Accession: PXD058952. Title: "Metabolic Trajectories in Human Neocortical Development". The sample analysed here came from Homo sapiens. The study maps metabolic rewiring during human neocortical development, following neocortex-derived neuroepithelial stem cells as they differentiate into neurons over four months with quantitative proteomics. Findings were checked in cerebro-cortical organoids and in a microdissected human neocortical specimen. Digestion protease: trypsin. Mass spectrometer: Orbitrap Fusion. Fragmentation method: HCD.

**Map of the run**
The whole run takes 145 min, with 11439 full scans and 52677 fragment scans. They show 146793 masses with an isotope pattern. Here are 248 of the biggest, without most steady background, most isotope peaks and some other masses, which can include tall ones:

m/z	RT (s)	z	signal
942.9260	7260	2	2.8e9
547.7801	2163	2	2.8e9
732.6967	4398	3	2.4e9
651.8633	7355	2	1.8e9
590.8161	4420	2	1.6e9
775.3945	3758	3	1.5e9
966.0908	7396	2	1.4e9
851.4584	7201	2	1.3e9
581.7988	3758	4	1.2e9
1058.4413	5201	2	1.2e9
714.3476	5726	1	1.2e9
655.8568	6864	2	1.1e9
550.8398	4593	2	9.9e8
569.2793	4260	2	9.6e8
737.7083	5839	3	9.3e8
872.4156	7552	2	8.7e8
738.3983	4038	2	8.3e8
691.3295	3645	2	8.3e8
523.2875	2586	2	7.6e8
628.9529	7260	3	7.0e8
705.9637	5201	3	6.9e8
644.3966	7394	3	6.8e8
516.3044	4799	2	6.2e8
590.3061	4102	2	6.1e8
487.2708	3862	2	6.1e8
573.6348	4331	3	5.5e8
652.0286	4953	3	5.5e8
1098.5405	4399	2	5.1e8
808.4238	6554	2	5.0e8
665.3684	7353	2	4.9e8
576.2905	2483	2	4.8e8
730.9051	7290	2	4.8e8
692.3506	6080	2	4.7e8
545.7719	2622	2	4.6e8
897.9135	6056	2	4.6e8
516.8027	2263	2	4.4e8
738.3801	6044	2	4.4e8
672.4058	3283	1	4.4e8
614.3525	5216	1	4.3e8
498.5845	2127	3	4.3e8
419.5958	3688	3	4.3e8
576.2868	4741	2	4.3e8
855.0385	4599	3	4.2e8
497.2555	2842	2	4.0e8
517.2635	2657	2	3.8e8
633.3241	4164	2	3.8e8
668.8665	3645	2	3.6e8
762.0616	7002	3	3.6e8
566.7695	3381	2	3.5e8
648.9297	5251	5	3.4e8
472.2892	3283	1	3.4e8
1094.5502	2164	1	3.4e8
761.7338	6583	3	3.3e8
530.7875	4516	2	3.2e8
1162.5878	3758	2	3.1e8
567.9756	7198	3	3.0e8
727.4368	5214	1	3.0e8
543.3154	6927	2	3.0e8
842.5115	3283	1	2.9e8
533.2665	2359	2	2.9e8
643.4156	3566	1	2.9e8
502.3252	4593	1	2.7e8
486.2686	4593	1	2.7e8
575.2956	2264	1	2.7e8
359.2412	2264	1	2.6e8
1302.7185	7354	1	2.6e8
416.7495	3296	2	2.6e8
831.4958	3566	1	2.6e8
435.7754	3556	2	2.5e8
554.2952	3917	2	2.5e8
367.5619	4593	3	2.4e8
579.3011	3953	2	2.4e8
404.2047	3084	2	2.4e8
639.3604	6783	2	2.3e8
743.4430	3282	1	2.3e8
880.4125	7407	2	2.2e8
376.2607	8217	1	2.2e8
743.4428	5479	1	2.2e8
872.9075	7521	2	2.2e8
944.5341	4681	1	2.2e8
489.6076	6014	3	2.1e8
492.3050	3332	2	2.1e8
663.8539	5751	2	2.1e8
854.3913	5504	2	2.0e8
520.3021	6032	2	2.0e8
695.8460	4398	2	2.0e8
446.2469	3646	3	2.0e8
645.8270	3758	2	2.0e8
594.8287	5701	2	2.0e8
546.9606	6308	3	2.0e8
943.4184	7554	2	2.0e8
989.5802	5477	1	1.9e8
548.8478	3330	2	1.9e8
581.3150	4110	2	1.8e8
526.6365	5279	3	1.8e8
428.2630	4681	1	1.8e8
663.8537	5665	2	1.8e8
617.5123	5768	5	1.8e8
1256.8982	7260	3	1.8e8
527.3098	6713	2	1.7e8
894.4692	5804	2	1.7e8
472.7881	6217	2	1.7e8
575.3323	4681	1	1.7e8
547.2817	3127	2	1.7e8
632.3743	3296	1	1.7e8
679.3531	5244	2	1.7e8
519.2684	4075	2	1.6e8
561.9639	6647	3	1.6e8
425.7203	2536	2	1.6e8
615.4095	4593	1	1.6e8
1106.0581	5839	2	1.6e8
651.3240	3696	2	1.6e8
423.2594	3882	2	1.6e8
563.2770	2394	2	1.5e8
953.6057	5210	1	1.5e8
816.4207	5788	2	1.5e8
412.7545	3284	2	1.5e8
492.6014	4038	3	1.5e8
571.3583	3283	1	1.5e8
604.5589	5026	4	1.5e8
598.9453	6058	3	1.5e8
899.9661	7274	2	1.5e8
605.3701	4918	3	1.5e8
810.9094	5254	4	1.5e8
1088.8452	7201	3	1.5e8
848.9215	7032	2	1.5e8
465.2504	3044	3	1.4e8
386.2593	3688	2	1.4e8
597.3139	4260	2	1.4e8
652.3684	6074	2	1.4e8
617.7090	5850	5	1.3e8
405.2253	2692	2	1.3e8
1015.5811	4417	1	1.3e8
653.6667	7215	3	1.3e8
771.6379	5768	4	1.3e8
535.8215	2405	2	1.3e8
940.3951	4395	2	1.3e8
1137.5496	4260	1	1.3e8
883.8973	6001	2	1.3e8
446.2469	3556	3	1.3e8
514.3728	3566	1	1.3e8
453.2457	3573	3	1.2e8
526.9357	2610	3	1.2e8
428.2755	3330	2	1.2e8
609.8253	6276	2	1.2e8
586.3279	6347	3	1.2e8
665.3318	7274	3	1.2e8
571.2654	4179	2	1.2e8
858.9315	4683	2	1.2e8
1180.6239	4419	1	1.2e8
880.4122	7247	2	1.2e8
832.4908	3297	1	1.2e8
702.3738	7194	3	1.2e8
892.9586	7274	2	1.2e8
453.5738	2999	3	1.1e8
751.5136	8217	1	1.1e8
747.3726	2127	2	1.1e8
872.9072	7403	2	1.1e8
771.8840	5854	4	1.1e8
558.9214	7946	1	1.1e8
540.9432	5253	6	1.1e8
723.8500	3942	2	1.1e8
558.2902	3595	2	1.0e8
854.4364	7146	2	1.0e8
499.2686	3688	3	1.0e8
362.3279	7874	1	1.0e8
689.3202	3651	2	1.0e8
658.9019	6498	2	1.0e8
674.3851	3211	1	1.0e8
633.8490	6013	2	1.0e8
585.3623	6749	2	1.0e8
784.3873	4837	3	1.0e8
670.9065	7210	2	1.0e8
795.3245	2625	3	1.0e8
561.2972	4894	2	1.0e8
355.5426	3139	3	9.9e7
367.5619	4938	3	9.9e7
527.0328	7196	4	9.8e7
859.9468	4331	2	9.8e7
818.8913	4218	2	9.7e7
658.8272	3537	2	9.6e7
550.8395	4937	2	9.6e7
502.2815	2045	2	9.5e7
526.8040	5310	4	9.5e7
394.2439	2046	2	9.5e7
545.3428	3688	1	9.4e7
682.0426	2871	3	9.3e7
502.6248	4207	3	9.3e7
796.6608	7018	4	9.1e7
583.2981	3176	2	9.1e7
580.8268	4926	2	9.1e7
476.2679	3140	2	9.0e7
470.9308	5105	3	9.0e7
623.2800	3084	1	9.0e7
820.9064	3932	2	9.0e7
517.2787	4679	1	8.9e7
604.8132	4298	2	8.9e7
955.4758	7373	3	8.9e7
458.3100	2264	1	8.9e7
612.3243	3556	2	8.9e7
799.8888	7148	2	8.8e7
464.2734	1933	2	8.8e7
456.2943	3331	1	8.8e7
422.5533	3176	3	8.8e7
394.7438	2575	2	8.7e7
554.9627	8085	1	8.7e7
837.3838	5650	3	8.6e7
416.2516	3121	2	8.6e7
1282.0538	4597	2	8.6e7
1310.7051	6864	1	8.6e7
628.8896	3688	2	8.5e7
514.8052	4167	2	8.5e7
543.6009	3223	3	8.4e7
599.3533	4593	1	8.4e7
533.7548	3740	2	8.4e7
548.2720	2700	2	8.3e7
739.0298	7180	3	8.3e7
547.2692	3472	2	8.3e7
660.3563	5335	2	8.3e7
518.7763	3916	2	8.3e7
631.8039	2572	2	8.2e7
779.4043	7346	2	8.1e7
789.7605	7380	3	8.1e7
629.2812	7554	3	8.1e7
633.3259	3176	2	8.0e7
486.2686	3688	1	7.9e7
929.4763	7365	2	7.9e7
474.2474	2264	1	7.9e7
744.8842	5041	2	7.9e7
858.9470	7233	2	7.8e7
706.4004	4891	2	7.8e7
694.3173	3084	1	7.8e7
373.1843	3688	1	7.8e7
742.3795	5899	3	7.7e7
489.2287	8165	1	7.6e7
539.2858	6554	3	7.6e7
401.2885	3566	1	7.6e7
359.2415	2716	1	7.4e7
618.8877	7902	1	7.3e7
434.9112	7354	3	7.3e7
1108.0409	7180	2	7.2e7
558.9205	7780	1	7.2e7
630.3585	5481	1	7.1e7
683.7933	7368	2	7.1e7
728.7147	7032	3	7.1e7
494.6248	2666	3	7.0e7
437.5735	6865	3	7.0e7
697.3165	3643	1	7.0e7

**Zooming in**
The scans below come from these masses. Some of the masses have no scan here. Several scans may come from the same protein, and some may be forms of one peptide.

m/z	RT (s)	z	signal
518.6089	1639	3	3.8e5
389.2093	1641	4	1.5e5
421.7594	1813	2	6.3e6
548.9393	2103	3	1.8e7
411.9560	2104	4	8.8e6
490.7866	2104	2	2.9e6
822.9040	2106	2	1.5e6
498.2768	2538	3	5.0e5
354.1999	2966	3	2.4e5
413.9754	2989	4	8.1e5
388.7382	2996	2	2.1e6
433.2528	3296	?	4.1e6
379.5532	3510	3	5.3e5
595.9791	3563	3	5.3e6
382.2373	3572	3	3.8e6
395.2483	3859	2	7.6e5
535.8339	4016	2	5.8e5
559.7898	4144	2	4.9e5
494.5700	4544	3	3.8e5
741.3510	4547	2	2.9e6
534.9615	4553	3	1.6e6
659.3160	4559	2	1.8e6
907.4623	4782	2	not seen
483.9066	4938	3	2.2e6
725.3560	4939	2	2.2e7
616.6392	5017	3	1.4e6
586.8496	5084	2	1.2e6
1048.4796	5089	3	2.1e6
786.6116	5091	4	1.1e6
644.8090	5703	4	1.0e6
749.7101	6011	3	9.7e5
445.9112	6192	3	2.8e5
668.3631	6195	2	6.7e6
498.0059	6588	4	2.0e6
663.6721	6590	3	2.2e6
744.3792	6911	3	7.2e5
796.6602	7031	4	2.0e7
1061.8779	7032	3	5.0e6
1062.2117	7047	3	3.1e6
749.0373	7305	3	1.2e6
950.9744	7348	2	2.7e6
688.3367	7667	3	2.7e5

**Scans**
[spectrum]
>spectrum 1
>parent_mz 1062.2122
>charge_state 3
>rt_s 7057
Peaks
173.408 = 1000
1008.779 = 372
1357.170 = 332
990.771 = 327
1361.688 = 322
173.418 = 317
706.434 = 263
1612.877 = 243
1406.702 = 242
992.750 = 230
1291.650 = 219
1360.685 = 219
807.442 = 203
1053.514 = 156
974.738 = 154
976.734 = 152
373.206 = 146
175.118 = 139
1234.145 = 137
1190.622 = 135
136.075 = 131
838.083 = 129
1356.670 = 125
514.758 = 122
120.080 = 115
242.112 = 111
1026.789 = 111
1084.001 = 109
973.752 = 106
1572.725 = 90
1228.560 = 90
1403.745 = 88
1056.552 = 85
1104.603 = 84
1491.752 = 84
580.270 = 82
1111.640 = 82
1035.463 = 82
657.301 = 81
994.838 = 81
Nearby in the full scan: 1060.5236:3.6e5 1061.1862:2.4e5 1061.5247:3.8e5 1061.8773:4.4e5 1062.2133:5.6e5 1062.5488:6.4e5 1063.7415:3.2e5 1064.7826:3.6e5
Top candidate: not identified

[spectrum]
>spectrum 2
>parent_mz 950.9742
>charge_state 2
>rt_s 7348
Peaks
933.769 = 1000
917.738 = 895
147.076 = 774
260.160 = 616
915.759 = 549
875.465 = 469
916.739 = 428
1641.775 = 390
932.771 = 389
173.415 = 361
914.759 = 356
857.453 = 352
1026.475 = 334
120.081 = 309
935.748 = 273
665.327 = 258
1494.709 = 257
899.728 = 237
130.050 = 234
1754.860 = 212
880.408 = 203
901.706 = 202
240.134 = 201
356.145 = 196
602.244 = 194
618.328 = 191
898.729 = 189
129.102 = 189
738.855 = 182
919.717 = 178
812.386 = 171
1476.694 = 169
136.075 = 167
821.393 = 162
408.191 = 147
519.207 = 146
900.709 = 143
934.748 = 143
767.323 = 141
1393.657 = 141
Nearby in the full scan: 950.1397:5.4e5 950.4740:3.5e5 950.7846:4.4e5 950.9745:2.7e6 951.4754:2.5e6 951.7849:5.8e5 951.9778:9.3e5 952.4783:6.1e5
Top candidate: EKPYFPIPEEYTFIQ - strong, 90%
Ions assigned:
- y1, 147.076
- y2, 260.160
- y8, 1026.475
- b5, 665.327
- b7, 875.465
- b11, 1393.657
- b12, 1494.709
- b13, 1641.775
- b13++, 821.393
- b14, 1754.860
- y1-NH3, 130.050
- b2-H2O, 240.134
- b7-H2O, 857.453
- b12-H2O, 1476.694
- b12-H2O++, 738.855
- b13-H2O++, 812.386
- int(PEE), 356.145
- int(PYF), 408.191
- int(PEEY), 519.207
- int(PYFPI), 618.328
- int(PEEYTF), 767.323
- immonium F, 120.081
- immonium Y, 136.075

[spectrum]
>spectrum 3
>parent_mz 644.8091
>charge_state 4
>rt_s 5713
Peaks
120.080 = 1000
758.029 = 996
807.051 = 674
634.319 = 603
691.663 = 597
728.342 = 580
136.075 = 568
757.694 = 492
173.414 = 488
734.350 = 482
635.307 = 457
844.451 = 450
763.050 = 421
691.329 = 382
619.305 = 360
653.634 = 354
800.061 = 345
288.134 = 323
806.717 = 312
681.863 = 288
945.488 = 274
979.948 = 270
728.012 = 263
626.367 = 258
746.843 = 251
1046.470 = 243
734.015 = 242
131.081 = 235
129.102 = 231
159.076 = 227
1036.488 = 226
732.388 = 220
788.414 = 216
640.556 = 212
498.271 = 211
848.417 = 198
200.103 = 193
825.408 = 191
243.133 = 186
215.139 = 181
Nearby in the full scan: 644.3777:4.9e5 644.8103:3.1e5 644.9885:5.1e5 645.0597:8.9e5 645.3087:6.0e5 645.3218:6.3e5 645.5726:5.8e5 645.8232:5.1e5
Top candidate: GTFAQLSELHC[+47.9847]DKLHVDPENFK - very weak, 35% / none of these - moderate, 65%
Ions assigned:
- y5, 634.319
- y7, 848.417
- y12++, 746.843
- y16++, 979.948
- y16+++, 653.634
- y17++, 1036.488
- y17+++, 691.329
- y18+++, 734.015
- y19+++, 757.694
- y20+++, 806.717
- b2, 159.076
- y1-H2O, 129.102
- b3-H2O, 288.134
- a2, 131.081
- precursor-NH3++++, 640.556
- immonium F, 120.080
- y17+++ 13C, 691.663
- y18+++ 13C, 734.350
- y19+++ 13C, 758.029
- y20+++ 13C, 807.051

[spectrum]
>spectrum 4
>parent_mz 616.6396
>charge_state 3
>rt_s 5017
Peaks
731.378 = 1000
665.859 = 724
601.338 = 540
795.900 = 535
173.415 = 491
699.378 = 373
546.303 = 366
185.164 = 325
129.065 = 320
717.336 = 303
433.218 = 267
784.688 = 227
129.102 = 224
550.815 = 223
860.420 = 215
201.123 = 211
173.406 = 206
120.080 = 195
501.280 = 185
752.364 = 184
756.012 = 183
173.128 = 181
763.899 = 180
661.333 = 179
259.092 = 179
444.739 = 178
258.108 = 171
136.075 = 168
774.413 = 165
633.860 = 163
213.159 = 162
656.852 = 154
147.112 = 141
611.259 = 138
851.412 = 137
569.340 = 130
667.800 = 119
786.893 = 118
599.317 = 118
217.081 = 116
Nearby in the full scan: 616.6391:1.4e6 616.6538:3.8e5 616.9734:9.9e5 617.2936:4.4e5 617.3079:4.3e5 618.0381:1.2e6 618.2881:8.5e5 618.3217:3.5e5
Top candidate: GAEEMETVIPVDVM[+15.9949]RR - very strong, 99%
Ions assigned:
- y7++, 444.739
- y8++, 501.280
- y9++, 550.815
- y10++, 601.338
- y11++, 665.859
- y12++, 731.378
- y13++, 795.900
- y14++, 860.420
- b2, 129.065
- b3, 258.108
- y10-CH4SO++, 569.340
- y11-CH4SO++, 633.860
- y11-H2O++, 656.852
- y12-CH4SO++, 699.378
- y13-CH4SO++, 763.899
- y13-H2O++, 786.893
- y14-H2O++, 851.412
- int(TV-CO), 173.128
- int(VI-CO), 185.164
- int(TV), 201.123
- int(VI), 213.159
- int(EE), 259.092

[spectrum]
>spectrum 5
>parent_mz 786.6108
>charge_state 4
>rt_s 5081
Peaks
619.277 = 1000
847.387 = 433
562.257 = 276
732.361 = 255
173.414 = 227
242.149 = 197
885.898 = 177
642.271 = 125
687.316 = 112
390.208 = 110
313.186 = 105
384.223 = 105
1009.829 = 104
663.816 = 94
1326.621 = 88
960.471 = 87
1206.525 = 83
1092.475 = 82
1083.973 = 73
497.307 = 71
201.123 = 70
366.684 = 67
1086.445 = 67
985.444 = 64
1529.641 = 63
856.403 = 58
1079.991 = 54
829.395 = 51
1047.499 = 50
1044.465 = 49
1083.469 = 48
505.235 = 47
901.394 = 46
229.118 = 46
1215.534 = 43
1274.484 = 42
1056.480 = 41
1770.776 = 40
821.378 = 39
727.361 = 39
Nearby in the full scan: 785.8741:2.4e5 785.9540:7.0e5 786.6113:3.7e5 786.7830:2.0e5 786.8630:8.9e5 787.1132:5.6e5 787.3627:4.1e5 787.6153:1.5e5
Top candidate: LQAALDDEEAGGRPAM[+15.9949]EPGN[+0.9840]GSLDLGGDSAGR - strong, 90%
Ions assigned:
- y4, 390.208
- y5, 505.235
- y6, 562.257
- y7, 619.277
- y8, 732.361
- y8++, 366.684
- y9, 847.387
- y10, 960.471
- y11, 1047.499
- y15++, 687.316
- y22++, 1044.465
- y23++, 1079.991
- b2, 242.149
- b3, 313.186
- b4, 384.223
- b5, 497.307
- b7, 727.361
- b8, 856.403
- b9, 985.444
- b10, 1056.480
- b13, 1326.621
- b13++, 663.816
- b16++, 821.378
- b17, 1770.776
- b17++, 885.898
- b22++, 1092.475
- b24++, 1206.525
- b22-H2O++, 1083.469
- int(SL), 201.123
- int(LD), 229.118
- b22-H2O++ 13C, 1083.973

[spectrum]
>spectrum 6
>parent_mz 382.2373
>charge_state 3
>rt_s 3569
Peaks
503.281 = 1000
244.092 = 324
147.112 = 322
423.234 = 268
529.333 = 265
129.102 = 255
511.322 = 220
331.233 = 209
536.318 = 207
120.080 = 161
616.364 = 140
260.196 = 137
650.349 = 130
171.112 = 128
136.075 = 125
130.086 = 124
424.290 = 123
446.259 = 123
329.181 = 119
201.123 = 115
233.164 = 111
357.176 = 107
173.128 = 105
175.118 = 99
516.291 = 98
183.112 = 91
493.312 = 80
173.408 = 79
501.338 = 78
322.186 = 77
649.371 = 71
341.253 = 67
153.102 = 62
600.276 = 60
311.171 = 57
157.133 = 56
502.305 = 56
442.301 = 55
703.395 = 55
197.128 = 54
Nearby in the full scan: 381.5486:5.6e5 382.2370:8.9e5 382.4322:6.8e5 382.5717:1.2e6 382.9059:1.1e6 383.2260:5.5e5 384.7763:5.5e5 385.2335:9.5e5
Top candidate: KVLTSLGDAIK - very strong, 99%
Ions assigned:
- y1, 147.112
- y2, 260.196
- y3, 331.233
- y4, 446.259
- y5, 503.281
- y6, 616.364
- y7, 703.395
- b3, 341.253
- b4, 442.301
- b5, 529.333
- y1-H2O, 129.102
- y1-NH3, 130.086
- b4-H2O, 424.290
- b5-H2O, 511.322
- a5, 501.338
- int(LG), 171.112
- int(SL-CO), 173.128
- int(SL-H2O), 183.112
- int(SL), 201.123
- int(GDA), 244.092
- int(LGDA), 357.176

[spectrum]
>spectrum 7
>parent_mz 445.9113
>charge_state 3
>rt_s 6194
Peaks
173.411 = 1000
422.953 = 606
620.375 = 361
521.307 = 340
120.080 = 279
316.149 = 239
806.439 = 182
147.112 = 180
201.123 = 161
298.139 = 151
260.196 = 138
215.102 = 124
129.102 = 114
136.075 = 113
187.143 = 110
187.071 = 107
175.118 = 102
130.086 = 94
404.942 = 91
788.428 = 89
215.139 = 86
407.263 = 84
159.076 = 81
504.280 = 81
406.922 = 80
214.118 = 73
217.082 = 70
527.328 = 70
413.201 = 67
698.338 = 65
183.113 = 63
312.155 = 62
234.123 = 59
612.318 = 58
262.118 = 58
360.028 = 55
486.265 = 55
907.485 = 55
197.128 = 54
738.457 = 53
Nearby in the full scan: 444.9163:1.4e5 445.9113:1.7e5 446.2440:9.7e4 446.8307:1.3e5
Top candidate: VDTLTGEVNFLK - very strong, 99%
Ions assigned:
- y1, 147.112
- y2, 260.196
- y3, 407.263
- y4, 521.307
- y5, 620.375
- y7, 806.439
- y8, 907.485
- b2, 215.102
- b3, 316.149
- y1-H2O, 129.102
- y1-NH3, 130.086
- y4-NH3, 504.280
- y7-H2O, 788.428
- b3-H2O, 298.139
- b7-H2O, 698.338
- int(TG), 159.076
- int(GE), 187.071
- int(TL-CO), 187.143
- int(TL-H2O), 197.128
- int(VN), 214.118
- int(TL), 215.139
- int(DT), 217.082
- int(NF-CO), 234.123
- int(NF), 262.118
- immonium F, 120.080

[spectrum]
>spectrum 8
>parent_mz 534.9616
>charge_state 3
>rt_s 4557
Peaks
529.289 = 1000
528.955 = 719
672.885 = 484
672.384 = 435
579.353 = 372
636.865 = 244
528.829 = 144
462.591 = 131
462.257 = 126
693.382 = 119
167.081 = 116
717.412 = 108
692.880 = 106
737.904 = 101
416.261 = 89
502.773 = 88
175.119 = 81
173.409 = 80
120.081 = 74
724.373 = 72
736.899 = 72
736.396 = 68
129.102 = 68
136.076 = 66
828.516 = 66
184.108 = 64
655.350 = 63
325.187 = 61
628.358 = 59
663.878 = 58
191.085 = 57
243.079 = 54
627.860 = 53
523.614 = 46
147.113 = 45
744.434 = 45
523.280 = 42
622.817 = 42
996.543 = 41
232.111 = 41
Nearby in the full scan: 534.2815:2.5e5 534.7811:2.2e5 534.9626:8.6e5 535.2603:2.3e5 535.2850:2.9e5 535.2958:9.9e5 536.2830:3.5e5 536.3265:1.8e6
Top candidate: QMADTGK[+14.0157]LNTLLQR - strong, 85% / none of these - very weak, 15%
Ions assigned:
- y1, 175.119
- y3, 416.261
- y6, 744.434
- y9++, 528.829
- y10++, 579.353
- y11++, 636.865
- y12++, 672.384
- y13++, 737.904
- y11-H2O++, 627.860
- y11-NH3++, 628.358
- b2-NH3, 243.079
- a2, 232.111
- precursor-H2O+++, 528.955
- precursor-H2O+++ 13C, 529.289
- y12++ 13C, 672.885

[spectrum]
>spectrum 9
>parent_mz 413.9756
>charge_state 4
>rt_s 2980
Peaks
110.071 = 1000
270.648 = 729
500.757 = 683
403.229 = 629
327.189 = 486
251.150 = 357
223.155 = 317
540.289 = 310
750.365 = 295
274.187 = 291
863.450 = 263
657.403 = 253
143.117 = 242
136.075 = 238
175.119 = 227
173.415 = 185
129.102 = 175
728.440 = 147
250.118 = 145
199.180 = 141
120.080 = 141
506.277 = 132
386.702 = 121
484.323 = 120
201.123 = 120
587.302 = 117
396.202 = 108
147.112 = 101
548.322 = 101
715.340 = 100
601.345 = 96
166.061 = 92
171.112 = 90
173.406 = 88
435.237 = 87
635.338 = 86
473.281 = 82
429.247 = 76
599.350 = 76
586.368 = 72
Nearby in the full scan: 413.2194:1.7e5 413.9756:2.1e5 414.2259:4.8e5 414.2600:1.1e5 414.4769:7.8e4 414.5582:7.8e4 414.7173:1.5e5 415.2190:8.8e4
Top candidate: HLYTK[+14.0157]DIDIHEVR - moderate, 75% / HLYTKD[+14.0157]IDIHEVR - very weak, 10% / none of these - very weak, 15%
Ions assigned (best match):
- y1, 175.119
- y2, 274.187
- y3, 403.229
- y4, 540.289
- y4++, 270.648
- y5++, 327.189
- b2, 251.150
- b6++, 386.702
- b8++, 500.757
- b3-H2O, 396.202
- a2, 223.155
- immonium H, 110.071
- immonium Y, 136.075

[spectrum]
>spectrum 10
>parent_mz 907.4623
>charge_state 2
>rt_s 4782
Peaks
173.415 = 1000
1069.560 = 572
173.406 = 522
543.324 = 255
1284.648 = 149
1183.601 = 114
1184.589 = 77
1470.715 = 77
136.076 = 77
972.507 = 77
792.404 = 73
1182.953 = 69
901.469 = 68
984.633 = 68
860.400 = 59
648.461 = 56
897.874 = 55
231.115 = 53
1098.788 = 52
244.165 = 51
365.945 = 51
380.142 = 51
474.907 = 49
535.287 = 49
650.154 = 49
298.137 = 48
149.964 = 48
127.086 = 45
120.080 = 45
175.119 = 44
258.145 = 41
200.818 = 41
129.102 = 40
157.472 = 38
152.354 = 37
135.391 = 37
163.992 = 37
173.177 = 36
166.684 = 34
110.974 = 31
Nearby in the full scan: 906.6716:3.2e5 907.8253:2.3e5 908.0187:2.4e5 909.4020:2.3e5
Top candidate: VMLGETNPADSK[+27.9949]PGTIR - weak, 55% / VMLGETNPADS[+27.9949]KPGTIR - very weak, 35%
Ions assigned (best match):
- y1, 175.119
- y5, 543.324
- y8, 901.469
- y9, 972.507
- y10, 1069.560
- y10++, 535.287
- y11, 1183.601
- y12, 1284.648
- y14, 1470.715
- y15++, 792.404
- b2, 231.115

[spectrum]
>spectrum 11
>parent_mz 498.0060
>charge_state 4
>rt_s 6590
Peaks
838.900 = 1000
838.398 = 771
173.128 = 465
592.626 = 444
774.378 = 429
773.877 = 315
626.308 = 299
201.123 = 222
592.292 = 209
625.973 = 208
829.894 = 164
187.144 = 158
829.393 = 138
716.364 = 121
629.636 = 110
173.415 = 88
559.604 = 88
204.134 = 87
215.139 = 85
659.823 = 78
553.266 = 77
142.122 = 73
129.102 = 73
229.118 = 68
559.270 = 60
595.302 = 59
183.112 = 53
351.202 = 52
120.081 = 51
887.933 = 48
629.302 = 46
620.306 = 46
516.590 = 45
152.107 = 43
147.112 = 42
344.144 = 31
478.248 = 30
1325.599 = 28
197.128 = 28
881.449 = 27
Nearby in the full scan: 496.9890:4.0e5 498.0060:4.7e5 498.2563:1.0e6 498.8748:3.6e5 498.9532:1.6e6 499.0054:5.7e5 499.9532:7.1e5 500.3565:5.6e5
Top candidate: LTVEDLEKERDFYFGK - very strong, 99%
Ions assigned:
- y1, 147.112
- y2, 204.134
- y3, 351.202
- y9++, 595.302
- y10++, 659.823
- y11++, 716.364
- y12++, 773.877
- y13++, 838.398
- y13+++, 559.270
- y14++, 887.933
- y14+++, 592.292
- y15+++, 625.973
- b2, 215.139
- y1-H2O, 129.102
- y13-H2O++, 829.393
- y13-NH3++, 829.894
- b2-H2O, 197.128
- a2, 187.144
- int(TV-CO), 173.128
- int(TV-H2O), 183.112
- int(TV), 201.123
- int(VE), 229.118
- int(VED), 344.144
- immonium F, 120.081
- y13+++ 13C, 559.604
- y14+++ 13C, 592.626
- y15+++ 13C, 626.308
- y12++ 13C, 774.378
- y13++ 13C, 838.900

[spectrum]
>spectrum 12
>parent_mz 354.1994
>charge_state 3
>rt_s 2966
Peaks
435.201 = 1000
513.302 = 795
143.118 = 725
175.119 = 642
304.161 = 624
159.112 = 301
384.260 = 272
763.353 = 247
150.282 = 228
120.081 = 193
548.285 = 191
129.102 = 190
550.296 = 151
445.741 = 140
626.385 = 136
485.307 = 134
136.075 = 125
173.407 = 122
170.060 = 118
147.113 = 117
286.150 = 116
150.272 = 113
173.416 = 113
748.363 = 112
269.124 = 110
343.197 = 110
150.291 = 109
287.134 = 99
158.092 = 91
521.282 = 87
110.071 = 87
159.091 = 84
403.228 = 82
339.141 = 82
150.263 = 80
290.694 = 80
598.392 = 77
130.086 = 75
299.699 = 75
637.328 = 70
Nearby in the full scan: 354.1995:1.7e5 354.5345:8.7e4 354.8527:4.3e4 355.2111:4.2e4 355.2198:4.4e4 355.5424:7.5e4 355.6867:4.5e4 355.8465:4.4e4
Top candidate: GLK[+14.0157]AELMER - strong, 90%
Ions assigned:
- y1, 175.119
- y2, 304.161
- y3, 435.201
- y4, 548.285
- y6, 748.363
- y7++, 445.741
- b4, 384.260
- b5, 513.302
- b6, 626.385
- y1-NH3, 158.092
- y2-H2O, 286.150
- y2-NH3, 287.134
- a2, 143.118
- a5, 485.307
- a6, 598.392
- int(K[+14.0157]AE), 343.197

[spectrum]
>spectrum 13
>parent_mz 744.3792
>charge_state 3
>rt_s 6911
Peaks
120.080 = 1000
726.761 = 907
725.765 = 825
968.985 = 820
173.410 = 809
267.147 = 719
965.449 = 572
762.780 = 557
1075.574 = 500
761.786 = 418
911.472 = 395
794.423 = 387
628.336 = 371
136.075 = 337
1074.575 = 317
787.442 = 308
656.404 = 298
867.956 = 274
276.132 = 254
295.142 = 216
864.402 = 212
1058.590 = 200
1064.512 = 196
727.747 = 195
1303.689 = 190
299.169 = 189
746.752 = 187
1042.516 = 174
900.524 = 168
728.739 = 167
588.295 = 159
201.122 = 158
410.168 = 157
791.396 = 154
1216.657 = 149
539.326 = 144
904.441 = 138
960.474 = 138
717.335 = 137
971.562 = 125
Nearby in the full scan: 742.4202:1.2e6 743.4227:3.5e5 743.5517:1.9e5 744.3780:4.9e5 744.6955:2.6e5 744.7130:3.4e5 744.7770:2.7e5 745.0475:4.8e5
Top candidate: FFDSFGNLSSASAIMGNPK[+14.0157]VK - moderate, 75% / FFDSFGNLSSASAIMGNPKVK[+14.0157] - very weak, 5% / none of these - very weak, 20%
Ions assigned (best match):
- y6, 656.404
- y7, 787.442
- y8, 900.524
- y9, 971.562
- y10, 1058.590
- y12, 1216.657
- y13, 1303.689
- y16++, 794.423
- y17++, 867.956
- y18++, 911.472
- y19++, 968.985
- y20++, 1042.516
- b2, 295.142
- b3, 410.168
- y19-NH3++, 960.474
- a2, 267.147
- int(LS), 201.122
- immonium F, 120.080

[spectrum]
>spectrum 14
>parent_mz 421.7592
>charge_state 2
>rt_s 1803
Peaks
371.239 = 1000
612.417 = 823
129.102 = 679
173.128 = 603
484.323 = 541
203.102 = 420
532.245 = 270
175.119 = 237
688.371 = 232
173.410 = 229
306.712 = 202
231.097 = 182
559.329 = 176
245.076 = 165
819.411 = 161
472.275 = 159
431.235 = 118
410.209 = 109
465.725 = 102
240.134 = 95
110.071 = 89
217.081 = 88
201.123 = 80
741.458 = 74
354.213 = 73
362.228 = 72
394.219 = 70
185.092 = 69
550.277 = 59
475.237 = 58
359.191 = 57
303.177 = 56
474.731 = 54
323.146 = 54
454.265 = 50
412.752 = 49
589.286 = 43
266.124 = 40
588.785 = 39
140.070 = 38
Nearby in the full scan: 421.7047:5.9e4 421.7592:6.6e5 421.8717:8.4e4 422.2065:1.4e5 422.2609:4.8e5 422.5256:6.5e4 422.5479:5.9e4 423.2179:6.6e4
Top candidate: TEKIPVR - very strong, 99%
Ions assigned:
- y1, 175.119
- y3, 371.239
- y4, 484.323
- y5, 612.417
- y5++, 306.712
- y6, 741.458
- b2, 231.097
- b3, 359.191
- b4, 472.275
- y3-NH3, 354.213
- y6-H2O++, 362.228
- b4-H2O, 454.265
- a2, 203.102
- precursor-H2O++, 412.752

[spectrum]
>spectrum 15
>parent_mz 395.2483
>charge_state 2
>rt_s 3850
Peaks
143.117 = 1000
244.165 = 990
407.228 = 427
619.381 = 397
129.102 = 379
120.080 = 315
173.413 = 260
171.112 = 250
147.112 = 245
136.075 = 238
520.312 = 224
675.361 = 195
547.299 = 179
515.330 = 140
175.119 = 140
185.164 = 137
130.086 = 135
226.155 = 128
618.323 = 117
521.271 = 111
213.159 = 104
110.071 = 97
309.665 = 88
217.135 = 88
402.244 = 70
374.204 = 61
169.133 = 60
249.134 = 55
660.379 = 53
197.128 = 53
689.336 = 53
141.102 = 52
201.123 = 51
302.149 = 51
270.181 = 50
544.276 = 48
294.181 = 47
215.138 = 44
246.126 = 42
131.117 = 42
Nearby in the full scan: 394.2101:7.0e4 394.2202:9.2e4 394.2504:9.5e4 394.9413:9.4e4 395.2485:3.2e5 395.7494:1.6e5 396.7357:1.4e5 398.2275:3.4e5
Top candidate: GLVIYPK - very strong, 99%
Ions assigned:
- y1, 147.112
- y2, 244.165
- y3, 407.228
- y4, 520.312
- y5, 619.381
- b2, 171.112
- b3, 270.181
- y1-H2O, 129.102
- y1-NH3, 130.086
- y2-H2O, 226.155
- a2, 143.117
- int(LV-CO), 185.164
- int(LV), 213.159
- int(IYP), 374.204
- immonium Y, 136.075

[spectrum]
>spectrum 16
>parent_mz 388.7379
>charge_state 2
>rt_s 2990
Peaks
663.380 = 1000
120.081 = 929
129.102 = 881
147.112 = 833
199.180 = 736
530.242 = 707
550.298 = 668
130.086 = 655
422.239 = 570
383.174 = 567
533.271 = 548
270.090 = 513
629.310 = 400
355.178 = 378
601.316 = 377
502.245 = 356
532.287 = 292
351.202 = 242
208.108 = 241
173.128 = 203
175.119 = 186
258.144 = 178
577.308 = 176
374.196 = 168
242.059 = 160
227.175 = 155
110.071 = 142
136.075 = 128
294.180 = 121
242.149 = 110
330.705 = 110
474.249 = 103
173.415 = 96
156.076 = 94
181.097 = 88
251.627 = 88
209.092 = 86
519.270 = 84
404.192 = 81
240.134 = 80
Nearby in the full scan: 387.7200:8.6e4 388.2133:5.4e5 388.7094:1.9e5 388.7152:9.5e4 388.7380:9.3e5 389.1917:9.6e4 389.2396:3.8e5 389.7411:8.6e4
Top candidate: ILQAGFK - very strong, 99%
Ions assigned:
- y1, 147.112
- y2, 294.180
- y3, 351.202
- y4, 422.239
- y5, 550.298
- y6, 663.380
- b2, 227.175
- y1-H2O, 129.102
- y1-NH3, 130.086
- y5-NH3, 533.271
- a2, 199.180
- int(LQ), 242.149
- int(QAGF), 404.192
- immonium F, 120.081

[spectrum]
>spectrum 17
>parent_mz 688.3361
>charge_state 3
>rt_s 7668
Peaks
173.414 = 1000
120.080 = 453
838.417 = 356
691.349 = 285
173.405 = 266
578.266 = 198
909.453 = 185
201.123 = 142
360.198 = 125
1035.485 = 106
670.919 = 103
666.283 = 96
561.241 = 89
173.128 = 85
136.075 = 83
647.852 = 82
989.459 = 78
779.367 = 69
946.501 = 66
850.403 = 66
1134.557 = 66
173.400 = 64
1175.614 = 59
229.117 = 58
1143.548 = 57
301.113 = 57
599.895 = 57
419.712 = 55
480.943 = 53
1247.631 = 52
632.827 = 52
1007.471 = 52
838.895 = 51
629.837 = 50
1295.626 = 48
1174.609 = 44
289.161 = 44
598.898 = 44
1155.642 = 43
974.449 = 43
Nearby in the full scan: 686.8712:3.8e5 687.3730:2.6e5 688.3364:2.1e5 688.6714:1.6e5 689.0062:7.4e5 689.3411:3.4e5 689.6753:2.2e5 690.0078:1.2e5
Top candidate: LSASSLTMESFAFLW[+31.9898]AGGR - strong, 90%
Ions assigned:
- y3, 289.161
- y4, 360.198
- y5, 578.266
- y6, 691.349
- y7, 838.417
- y7++, 419.712
- y8, 909.453
- y10, 1143.548
- b2, 201.123
- b10, 1007.471
- y5-NH3, 561.241
- b10-H2O, 989.459
- a2, 173.128
- immonium F, 120.080

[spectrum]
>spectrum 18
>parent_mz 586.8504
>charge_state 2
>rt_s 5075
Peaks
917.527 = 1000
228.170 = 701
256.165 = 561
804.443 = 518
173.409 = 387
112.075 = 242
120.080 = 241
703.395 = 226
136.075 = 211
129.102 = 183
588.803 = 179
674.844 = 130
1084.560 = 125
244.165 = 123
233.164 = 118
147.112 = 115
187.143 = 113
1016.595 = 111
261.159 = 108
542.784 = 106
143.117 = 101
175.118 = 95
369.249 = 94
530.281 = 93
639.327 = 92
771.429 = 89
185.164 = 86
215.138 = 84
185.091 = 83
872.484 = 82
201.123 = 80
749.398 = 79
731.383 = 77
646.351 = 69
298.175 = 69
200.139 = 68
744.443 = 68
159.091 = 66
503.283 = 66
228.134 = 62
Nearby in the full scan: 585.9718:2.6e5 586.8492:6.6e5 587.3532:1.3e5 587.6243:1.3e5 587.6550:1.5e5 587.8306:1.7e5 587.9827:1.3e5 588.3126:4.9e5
Compared with scan 6, the neutral mass is about 28.00 Da heavier. The peaks in common include scan 6's y1, y5 and y7. Moved by the same mass: that scan's b3 to 369.249.
Top candidate: K[+27.9949]VLTSLGDAIK - strong, 90%
Ions assigned:
- y1, 147.112
- y5, 503.283
- y7, 703.395
- y8, 804.443
- y9, 917.527
- y10, 1016.595
- b2, 256.165
- b3, 369.249
- a1, 129.102
- a2, 228.170
- int(LT-CO), 187.143
- int(SL), 201.123
- int(LT), 215.138

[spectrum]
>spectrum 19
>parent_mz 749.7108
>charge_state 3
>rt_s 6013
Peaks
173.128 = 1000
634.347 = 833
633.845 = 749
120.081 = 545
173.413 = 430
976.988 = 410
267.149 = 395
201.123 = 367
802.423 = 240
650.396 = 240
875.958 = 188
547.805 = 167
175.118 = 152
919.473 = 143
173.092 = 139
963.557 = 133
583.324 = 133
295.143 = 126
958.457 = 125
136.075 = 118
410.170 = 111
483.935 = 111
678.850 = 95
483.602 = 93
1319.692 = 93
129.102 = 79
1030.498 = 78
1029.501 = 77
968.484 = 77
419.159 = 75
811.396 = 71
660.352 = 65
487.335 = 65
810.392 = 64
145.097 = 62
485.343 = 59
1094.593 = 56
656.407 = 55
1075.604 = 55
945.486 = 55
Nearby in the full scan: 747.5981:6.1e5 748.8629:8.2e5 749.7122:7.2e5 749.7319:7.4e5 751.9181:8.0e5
Top candidate: FFDSFGNLSSASAIM[+15.9949]GNPK[+14.0157]VK - very weak, 35% / none of these - moderate, 65%
Ions assigned:
- y4, 485.343
- y6, 656.407
- y13, 1319.692
- y13++, 660.352
- y16++, 802.423
- y17++, 875.958
- y18++, 919.473
- y19++, 976.988
- b2, 295.143
- b3, 410.170
- y1-H2O, 129.102
- a2, 267.149
- immonium F, 120.081

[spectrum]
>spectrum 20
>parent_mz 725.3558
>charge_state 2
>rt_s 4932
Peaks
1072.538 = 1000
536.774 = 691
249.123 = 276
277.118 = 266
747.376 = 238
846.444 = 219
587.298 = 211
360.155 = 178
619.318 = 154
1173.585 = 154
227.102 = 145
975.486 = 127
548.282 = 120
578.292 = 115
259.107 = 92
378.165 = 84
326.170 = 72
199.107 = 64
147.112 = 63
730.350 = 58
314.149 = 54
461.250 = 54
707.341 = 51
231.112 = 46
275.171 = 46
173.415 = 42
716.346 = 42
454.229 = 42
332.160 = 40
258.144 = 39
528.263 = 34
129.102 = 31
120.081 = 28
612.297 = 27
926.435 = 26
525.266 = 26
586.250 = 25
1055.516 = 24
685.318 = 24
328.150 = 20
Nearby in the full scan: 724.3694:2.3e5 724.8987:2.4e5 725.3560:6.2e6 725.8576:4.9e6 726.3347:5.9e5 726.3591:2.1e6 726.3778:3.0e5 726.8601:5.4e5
Top candidate: EFTPEVQASWQK - very strong, 99%
Ions assigned:
- y1, 147.112
- y2, 275.171
- y3, 461.250
- y4, 548.282
- y5, 619.318
- y6, 747.376
- y7, 846.444
- y8, 975.486
- y9, 1072.538
- y9++, 536.774
- y10, 1173.585
- y10++, 587.298
- b2, 277.118
- b3, 378.165
- y1-H2O, 129.102
- y2-NH3, 258.144
- y6-NH3, 730.350
- y9-NH3, 1055.516
- y9-NH3++, 528.263
- y10-H2O++, 578.292
- b2-H2O, 259.107
- b3-H2O, 360.155
- b5-H2O, 586.250
- b6-H2O, 685.318
- a2, 249.123
- precursor-H2O++, 716.346
- int(TP), 199.107
- int(PE), 227.102
- int(PEV), 326.170
- int(TPE), 328.150
- int(PEVQ), 454.229
- int(PEVQA), 525.266
- int(PEVQAS), 612.297
- immonium F, 120.081

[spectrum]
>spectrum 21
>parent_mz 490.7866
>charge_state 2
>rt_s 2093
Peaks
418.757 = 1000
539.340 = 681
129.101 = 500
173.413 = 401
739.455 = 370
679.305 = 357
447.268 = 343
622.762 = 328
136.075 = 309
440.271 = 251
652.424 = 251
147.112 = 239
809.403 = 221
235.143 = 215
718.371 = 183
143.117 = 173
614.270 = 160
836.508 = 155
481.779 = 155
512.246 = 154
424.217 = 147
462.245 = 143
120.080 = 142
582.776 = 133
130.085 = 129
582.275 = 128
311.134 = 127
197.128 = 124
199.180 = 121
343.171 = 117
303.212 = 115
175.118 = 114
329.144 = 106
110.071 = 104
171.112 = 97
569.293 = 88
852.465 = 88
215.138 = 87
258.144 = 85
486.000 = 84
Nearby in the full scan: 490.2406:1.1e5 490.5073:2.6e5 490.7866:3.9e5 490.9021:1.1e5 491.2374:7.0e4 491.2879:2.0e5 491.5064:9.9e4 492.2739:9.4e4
Top candidate: SGPSIVHRK - very strong, 99%
Ions assigned:
- y1, 147.112
- y2, 303.212
- y3, 440.271
- y4, 539.340
- y5, 652.424
- y6, 739.455
- y7, 836.508
- y7++, 418.757
- y8++, 447.268
- b4, 329.144
- y1-H2O, 129.101
- y1-NH3, 130.085
- b4-H2O, 311.134
- b5-H2O, 424.217
- precursor-H2O++, 481.779
- immonium H, 110.071

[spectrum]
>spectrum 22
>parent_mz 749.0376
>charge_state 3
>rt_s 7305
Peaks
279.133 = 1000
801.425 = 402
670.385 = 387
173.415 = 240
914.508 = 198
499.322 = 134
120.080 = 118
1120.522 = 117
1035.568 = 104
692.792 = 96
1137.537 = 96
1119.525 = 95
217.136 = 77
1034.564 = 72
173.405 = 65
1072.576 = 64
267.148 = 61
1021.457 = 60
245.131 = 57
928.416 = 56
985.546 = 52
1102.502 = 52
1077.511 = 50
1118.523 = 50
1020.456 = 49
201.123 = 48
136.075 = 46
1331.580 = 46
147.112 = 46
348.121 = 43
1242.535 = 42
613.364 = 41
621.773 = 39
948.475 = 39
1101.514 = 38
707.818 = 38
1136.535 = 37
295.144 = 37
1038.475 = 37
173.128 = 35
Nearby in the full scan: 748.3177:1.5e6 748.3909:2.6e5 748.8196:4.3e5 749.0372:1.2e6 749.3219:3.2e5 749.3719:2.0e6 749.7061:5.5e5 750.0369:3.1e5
Top candidate: FFDSFGNLSSASAIMGNPK[+27.9949]VK - strong, 90%
Ions assigned:
- y1, 147.112
- y4, 499.322
- y5, 613.364
- y6, 670.385
- y7, 801.425
- y8, 914.508
- y9, 985.546
- y10, 1072.576
- b2, 295.144
- b8, 928.416
- b13, 1331.580
- b12-H2O, 1242.535
- a2, 267.148
- immonium F, 120.080

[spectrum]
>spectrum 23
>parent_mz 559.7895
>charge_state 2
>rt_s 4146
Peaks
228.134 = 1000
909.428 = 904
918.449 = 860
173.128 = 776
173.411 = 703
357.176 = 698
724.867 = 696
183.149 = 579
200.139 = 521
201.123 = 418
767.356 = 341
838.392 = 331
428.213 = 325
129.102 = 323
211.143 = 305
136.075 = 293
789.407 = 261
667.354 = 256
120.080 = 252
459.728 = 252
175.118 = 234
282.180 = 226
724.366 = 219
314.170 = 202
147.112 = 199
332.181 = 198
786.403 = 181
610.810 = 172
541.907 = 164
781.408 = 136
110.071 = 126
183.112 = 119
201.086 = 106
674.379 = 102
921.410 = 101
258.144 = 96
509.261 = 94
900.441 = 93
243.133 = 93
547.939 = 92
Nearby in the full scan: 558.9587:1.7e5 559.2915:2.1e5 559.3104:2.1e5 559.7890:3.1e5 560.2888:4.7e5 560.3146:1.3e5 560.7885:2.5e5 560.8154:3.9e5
Top candidate: TVEDLEKER - very strong, 99%
Ions assigned:
- y1, 175.118
- y5, 674.379
- y6, 789.407
- y7, 918.449
- y7++, 459.728
- y8++, 509.261
- b2, 201.123
- y7-H2O, 900.441
- b2-H2O, 183.112
- a2, 173.128

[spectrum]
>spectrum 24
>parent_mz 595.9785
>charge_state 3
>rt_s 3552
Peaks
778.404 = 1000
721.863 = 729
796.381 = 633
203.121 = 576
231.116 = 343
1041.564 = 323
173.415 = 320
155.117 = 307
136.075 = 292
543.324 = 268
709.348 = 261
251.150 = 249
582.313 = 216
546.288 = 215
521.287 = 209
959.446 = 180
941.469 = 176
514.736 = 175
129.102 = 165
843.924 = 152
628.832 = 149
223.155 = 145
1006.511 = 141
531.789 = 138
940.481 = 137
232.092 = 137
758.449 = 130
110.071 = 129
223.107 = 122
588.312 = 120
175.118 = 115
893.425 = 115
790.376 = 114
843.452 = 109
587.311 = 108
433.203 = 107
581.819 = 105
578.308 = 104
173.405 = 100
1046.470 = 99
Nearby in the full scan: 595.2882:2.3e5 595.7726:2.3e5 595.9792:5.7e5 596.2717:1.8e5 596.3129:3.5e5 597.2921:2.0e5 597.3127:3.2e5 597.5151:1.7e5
Top candidate: VMLGETNPADSKPGTIR - very strong, 99%
Ions assigned:
- y1, 175.118
- y5, 543.324
- y7, 758.449
- y10, 1041.564
- y10++, 521.287
- y11++, 578.308
- y12++, 628.832
- y14++, 721.863
- y15++, 778.404
- y16++, 843.924
- b2, 231.116
- a2, 203.121
Probably mixed in: SGSYSYLEER (2+), giving b3 232.092, y3 433.203, y4 546.288, y5 709.348, y6 796.381, y7 959.446, y8 1046.470

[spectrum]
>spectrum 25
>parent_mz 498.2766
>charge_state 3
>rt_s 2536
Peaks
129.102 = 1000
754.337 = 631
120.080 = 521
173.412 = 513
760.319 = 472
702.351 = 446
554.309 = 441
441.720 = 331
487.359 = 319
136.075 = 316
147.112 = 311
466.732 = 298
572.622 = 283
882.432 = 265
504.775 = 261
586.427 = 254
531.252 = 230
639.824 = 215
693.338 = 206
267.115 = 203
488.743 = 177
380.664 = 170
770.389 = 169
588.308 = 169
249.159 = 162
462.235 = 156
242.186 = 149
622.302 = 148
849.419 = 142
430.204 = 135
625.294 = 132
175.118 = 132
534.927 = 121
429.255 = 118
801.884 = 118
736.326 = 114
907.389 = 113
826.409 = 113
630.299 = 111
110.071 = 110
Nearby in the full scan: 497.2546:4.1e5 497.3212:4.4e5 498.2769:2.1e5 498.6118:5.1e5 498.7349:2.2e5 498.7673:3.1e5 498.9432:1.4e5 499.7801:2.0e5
Top candidate: RTGSENDFVVLKK - strong, 90%
Ions assigned:
- y1, 147.112
- y4, 487.359
- y5, 586.427
- b5, 531.252
- b7, 760.319
- b7++, 380.664
- b8, 907.389
- y1-H2O, 129.102
- immonium F, 120.080

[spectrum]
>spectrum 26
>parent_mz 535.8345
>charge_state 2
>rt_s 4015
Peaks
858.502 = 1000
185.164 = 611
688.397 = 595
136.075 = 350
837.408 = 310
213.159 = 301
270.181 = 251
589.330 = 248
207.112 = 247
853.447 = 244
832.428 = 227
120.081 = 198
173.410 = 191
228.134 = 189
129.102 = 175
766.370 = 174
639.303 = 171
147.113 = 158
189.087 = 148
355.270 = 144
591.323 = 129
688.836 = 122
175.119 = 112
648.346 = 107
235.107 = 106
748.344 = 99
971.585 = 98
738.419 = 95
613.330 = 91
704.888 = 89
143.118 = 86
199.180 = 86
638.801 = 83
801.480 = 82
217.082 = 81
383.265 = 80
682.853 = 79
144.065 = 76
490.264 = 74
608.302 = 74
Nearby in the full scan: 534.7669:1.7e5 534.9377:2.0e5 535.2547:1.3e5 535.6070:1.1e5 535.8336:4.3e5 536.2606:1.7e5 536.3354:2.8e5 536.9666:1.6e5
Top candidate: VLGIVVQNTK - very strong, 99%
Ions assigned:
- y1, 147.113
- y4, 490.264
- y5, 589.330
- y6, 688.397
- y7, 801.480
- y8, 858.502
- y9, 971.585
- b2, 213.159
- b3, 270.181
- b4, 383.265
- y1-H2O, 129.102
- a2, 185.164
- a4, 355.270
- int(VQ), 228.134

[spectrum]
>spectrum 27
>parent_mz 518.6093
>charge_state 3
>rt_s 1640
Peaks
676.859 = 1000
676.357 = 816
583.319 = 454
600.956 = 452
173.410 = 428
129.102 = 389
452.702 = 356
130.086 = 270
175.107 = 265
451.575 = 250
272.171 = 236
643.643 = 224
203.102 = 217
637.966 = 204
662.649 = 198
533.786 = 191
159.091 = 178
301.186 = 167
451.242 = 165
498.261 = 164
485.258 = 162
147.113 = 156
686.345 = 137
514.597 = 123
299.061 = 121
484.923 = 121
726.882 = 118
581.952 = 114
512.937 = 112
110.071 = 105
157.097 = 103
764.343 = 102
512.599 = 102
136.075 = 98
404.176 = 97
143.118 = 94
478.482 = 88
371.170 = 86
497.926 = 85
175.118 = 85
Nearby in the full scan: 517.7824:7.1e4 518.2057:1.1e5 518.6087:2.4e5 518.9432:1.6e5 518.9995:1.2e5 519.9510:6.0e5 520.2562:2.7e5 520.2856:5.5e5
Top candidate: TTWVTK[+14.0157]HAAENPGK - strong, 85% / none of these - very weak, 15%
Ions assigned:
- y1, 147.113
- y3, 301.186
- y7, 686.345
- y10++, 533.786
- y11++, 583.319
- y12++, 676.357
- y12+++, 451.242
- y13++, 726.882
- y13+++, 484.923
- b2, 203.102
- y1-H2O, 129.102
- y1-NH3, 130.086
- b3-H2O, 371.170
- a2, 175.107
- precursor-H2O+++, 512.599
- immonium H, 110.071
- immonium W, 159.091
- y12+++ 13C, 451.575
- y13+++ 13C, 485.258
- precursor-H2O+++ 13C, 512.937
- y12++ 13C, 676.859

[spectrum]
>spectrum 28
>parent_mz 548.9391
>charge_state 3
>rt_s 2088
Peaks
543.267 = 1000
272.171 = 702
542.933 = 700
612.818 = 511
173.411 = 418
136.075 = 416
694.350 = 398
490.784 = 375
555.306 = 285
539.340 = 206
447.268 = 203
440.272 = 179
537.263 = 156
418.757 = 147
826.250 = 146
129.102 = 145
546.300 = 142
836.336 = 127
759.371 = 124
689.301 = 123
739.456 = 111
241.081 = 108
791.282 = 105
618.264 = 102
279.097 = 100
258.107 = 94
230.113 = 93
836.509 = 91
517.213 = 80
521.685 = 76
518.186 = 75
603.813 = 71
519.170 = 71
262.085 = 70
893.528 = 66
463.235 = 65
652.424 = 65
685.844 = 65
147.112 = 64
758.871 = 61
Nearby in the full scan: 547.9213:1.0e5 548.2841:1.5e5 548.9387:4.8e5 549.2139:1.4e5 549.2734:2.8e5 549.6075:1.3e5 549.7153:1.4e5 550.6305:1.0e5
Against scan 21, this peptide measures about 664.24 Da heavier. The two peak together, so the shorter may have broken off the longer in the ion source. The peaks in common include that scan's y1, y3, y4, y5, y6, y7, y7++ and y8++.
Top candidate: QEYDESGPSIVHRK - very strong, 99%
Ions assigned:
- y1, 147.112
- y3, 440.272
- y4, 539.340
- y5, 652.424
- y6, 739.456
- y7, 836.509
- y7++, 418.757
- y8, 893.528
- y8++, 447.268
- y9++, 490.784
- y10++, 555.306
- y11++, 612.818
- y12++, 694.350
- y12+++, 463.235
- y13++, 758.871
- b2, 258.107
- y1-H2O, 129.102
- y10-H2O++, 546.300
- y11-H2O++, 603.813
- b2-NH3, 241.081
- b4-H2O, 518.186
- b4-NH3, 519.170
- b7-H2O, 791.282
- a2, 230.113
- precursor-H2O+++, 542.933
- int(YD), 279.097
- immonium Y, 136.075
- precursor-H2O+++ 13C, 543.267
Probably mixed in: NM[+15.9949]M[+15.9949]AAC[+57.0215]DPR (2+), giving b2 262.085, y2 272.171, y5 618.264, y6 689.301, b7 826.250, y7 836.336

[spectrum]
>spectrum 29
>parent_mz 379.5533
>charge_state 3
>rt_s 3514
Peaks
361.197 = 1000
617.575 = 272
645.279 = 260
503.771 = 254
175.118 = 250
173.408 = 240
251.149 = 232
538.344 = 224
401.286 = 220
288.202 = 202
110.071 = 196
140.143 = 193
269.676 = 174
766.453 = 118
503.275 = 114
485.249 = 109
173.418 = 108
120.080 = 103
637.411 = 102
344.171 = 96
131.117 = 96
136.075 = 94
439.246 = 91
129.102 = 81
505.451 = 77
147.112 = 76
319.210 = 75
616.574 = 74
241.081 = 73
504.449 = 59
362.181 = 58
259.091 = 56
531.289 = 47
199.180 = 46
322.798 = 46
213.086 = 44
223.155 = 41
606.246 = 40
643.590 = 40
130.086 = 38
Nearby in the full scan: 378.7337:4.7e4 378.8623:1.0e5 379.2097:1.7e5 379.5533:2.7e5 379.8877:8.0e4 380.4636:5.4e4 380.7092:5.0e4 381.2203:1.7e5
Top candidate: LQEEVHLLR - very strong, 99%
Ions assigned:
- y1, 175.118
- y2, 288.202
- y3, 401.286
- y4, 538.344
- y4++, 269.676
- y5, 637.411
- y5++, 319.210
- y6, 766.453
- y7-H2O++, 439.246
- y8-H2O++, 503.275
- y8-NH3++, 503.771
- immonium H, 110.071

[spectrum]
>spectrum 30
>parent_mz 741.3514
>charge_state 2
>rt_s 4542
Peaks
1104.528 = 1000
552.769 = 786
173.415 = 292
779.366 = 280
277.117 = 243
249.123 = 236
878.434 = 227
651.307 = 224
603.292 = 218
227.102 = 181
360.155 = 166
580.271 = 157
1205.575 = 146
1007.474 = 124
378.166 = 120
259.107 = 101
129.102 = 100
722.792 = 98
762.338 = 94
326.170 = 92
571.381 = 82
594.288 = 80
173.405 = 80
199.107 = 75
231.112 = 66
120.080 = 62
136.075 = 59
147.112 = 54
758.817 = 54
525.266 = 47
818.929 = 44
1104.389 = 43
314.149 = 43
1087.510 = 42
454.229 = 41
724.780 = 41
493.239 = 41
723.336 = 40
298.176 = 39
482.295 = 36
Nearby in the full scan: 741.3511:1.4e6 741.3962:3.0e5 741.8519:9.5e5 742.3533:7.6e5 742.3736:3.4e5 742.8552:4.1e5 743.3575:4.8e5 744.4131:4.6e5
Relative to scan 20, this peptide measures about 31.99 Da heavier. The peaks in common include scan 20's b2, b3 and y1. Shifted by that mass: that scan's y3 to 493.239, y4 to 580.271, y5 to 651.307, y6 to 779.366, y7 to 878.434.
Top candidate: EFTPEVQASW[+31.9898]QK - strong, 90%
Ions assigned:
- y1, 147.112
- y3, 493.239
- y4, 580.271
- y5, 651.307
- y6, 779.366
- y7, 878.434
- y8, 1007.474
- y9, 1104.528
- y9++, 552.769
- y10, 1205.575
- y10++, 603.292
- b2, 277.117
- b3, 378.166
- y1-H2O, 129.102
- y6-NH3, 762.338
- y9-NH3, 1087.510
- y10-H2O++, 594.288
- b2-H2O, 259.107
- b3-H2O, 360.155
- a2, 249.123
- int(TP), 199.107
- int(PE), 227.102
- int(PEV), 326.170
- int(PEVQ), 454.229
- int(PEVQA), 525.266
- immonium F, 120.080

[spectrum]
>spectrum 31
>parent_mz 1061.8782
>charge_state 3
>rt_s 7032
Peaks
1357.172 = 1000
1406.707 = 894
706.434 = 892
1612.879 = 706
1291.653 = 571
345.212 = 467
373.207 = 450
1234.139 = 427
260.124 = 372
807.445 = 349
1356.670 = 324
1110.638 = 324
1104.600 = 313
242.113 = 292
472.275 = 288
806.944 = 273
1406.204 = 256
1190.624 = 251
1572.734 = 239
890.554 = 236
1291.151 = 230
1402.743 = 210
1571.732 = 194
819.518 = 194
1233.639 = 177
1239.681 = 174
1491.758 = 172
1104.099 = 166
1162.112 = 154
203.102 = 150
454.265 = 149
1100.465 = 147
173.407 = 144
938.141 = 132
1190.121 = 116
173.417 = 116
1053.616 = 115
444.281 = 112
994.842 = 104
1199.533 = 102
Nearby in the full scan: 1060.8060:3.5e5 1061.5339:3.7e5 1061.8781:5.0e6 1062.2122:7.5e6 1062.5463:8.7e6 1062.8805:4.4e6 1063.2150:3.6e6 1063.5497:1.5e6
Top candidate: TTGIVMDSGDGVTHTVPIYEGYALPHAILR - very strong, 99%
Ions assigned:
- y6, 706.434
- y7, 819.518
- y8, 890.554
- y9, 1053.616
- y10, 1110.638
- y11, 1239.681
- y12, 1402.743
- y14, 1612.879
- y14++, 806.944
- y20++, 1104.099
- y22++, 1190.121
- y23++, 1233.639
- y24++, 1291.151
- y26++, 1406.204
- b2, 203.102
- b3, 260.124
- b4, 373.207
- b5, 472.275
- b16, 1571.732
- b3-H2O, 242.113
- b5-H2O, 454.265
- a4, 345.212
- a5, 444.281
- y14++ 13C, 807.445
- y20++ 13C, 1104.600
- y22++ 13C, 1190.624
- y23++ 13C, 1234.139
- y24++ 13C, 1291.653
- b16 13C, 1572.734

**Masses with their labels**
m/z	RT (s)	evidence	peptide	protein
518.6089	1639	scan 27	TTWVTK[+14.0157]HAAENPGK	HNRNPU
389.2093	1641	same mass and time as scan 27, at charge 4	TTWVTK[+14.0157]HAAENPGK	HNRNPU
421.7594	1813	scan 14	TEKIPVR	HNRNPU
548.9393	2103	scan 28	QEYDESGPSIVHRK	ACTB (or a close relative)
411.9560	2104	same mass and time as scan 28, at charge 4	QEYDESGPSIVHRK	ACTB (or a close relative)
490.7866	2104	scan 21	SGPSIVHRK	ACTB (or a close relative)
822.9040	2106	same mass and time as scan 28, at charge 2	QEYDESGPSIVHRK	ACTB (or a close relative)
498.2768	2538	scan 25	RTGSENDFVVLKK	KRT77 (or a close relative), a contaminant
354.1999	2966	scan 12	GLK[+14.0157]AELMER	HNRNPU
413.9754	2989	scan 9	HLYTK[+14.0157]DIDIHEVR (site uncertain)	HNRNPU
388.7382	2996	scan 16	ILQAGFK	MAPRE1
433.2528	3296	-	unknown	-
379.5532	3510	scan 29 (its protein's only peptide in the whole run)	LQEEVHLLR	KAZN (rests on one peptide)
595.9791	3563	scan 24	VMLGETNPADSKPGTIR	NME2 (or a close relative)
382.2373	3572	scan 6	KVLTSLGDAIK	HBG2 (or a close relative)
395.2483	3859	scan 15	GLVIYPK	EFNB1
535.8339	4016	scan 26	VLGIVVQNTK	ADGRG1
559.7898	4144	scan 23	TVEDLEKER	MAPRE1
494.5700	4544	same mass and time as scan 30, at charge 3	EFTPEVQASW[+31.9898]QK	HBG2 (or a close relative)
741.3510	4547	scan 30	EFTPEVQASW[+31.9898]QK	HBG2 (or a close relative)
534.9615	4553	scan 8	QMADTGK[+14.0157]LNTLLQR	HNRNPU
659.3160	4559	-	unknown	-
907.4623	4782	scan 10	VMLGETNPADSK[+27.9949]PGTIR (site uncertain)	NME2 (or a close relative)
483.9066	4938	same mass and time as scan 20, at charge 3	EFTPEVQASWQK	HBG2 (or a close relative)
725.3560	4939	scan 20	EFTPEVQASWQK	HBG2 (or a close relative)
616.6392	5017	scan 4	GAEEMETVIPVDVM[+15.9949]RR	PARK7
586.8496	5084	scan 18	K[+27.9949]VLTSLGDAIK	HBG2 (or a close relative)
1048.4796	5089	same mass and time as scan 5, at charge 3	LQAALDDEEAGGRPAM[+15.9949]EPGN[+0.9840]GSLDLGGDSAGR	HNRNPU
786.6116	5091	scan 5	LQAALDDEEAGGRPAM[+15.9949]EPGN[+0.9840]GSLDLGGDSAGR	HNRNPU
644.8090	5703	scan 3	GTFAQLSELHC[+47.9847]DKLHVDPENFK (only a guess)	HBG2 (or a close relative), if the peptide is right
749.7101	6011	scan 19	FFDSFGNLSSASAIM[+15.9949]GNPK[+14.0157]VK (only a guess)	HBG2 (or a close relative), if the peptide is right
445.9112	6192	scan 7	VDTLTGEVNFLK	KRT77 (or a close relative), a contaminant
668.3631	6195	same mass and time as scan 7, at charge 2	VDTLTGEVNFLK	KRT77 (or a close relative), a contaminant
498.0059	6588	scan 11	LTVEDLEKERDFYFGK	MAPRE1
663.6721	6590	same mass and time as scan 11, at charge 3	LTVEDLEKERDFYFGK	MAPRE1
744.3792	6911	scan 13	FFDSFGNLSSASAIMGNPK[+14.0157]VK (site uncertain)	HBG2 (or a close relative)
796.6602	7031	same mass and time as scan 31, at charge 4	TTGIVMDSGDGVTHTVPIYEGYALPHAILR	ACTB (or a close relative)
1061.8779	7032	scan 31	TTGIVMDSGDGVTHTVPIYEGYALPHAILR	ACTB (or a close relative)
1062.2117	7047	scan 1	unknown	-
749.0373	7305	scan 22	FFDSFGNLSSASAIMGNPK[+27.9949]VK	HBG2 (or a close relative)
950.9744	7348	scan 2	EKPYFPIPEEYTFIQ	HNRNPU
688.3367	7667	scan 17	LSASSLTMESFAFLW[+31.9898]AGGR	HNRNPU

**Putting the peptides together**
- Scans 2, 5, 8, 9, 12, 14, 17 and 27: 8 peptides of Heterogeneous nuclear ribonucleoprotein U (HNRNPU, Q00839). These scans cover residues 29-69, 306-324, 341-360, 463-477, 511-524 and 545-558 of its 825 residues.
- Scans 6, 13, 18, 20, 22 and 30: 3 peptides of Hemoglobin subunit gamma-2 (HBG2, P69892). These scans cover residues 42-62, 67-77 and 122-133 of its 147 residues. 2 of the peptides could also come from a close relative. Scans 3 and 19 may belong here too.
- Scans 7 and 25: 2 peptides of Keratin, type II cytoskeletal 1b (KRT77, Q7Z794), a common contaminant. These scans cover residues 261-273 and 289-300 of its 578 residues.
- Scans 11, 16 and 23: 3 peptides of Microtubule-associated protein RP/EB family member 1 (MAPRE1, Q15691). These scans cover residues 77-83 and 205-220 of its 268 residues.
- Scans 21, 28 and 31: 3 peptides of Actin, cytoplasmic 1 (ACTB, P60709). These scans cover residues 148-177 and 360-373 of its 375 residues. Each could also come from a close relative.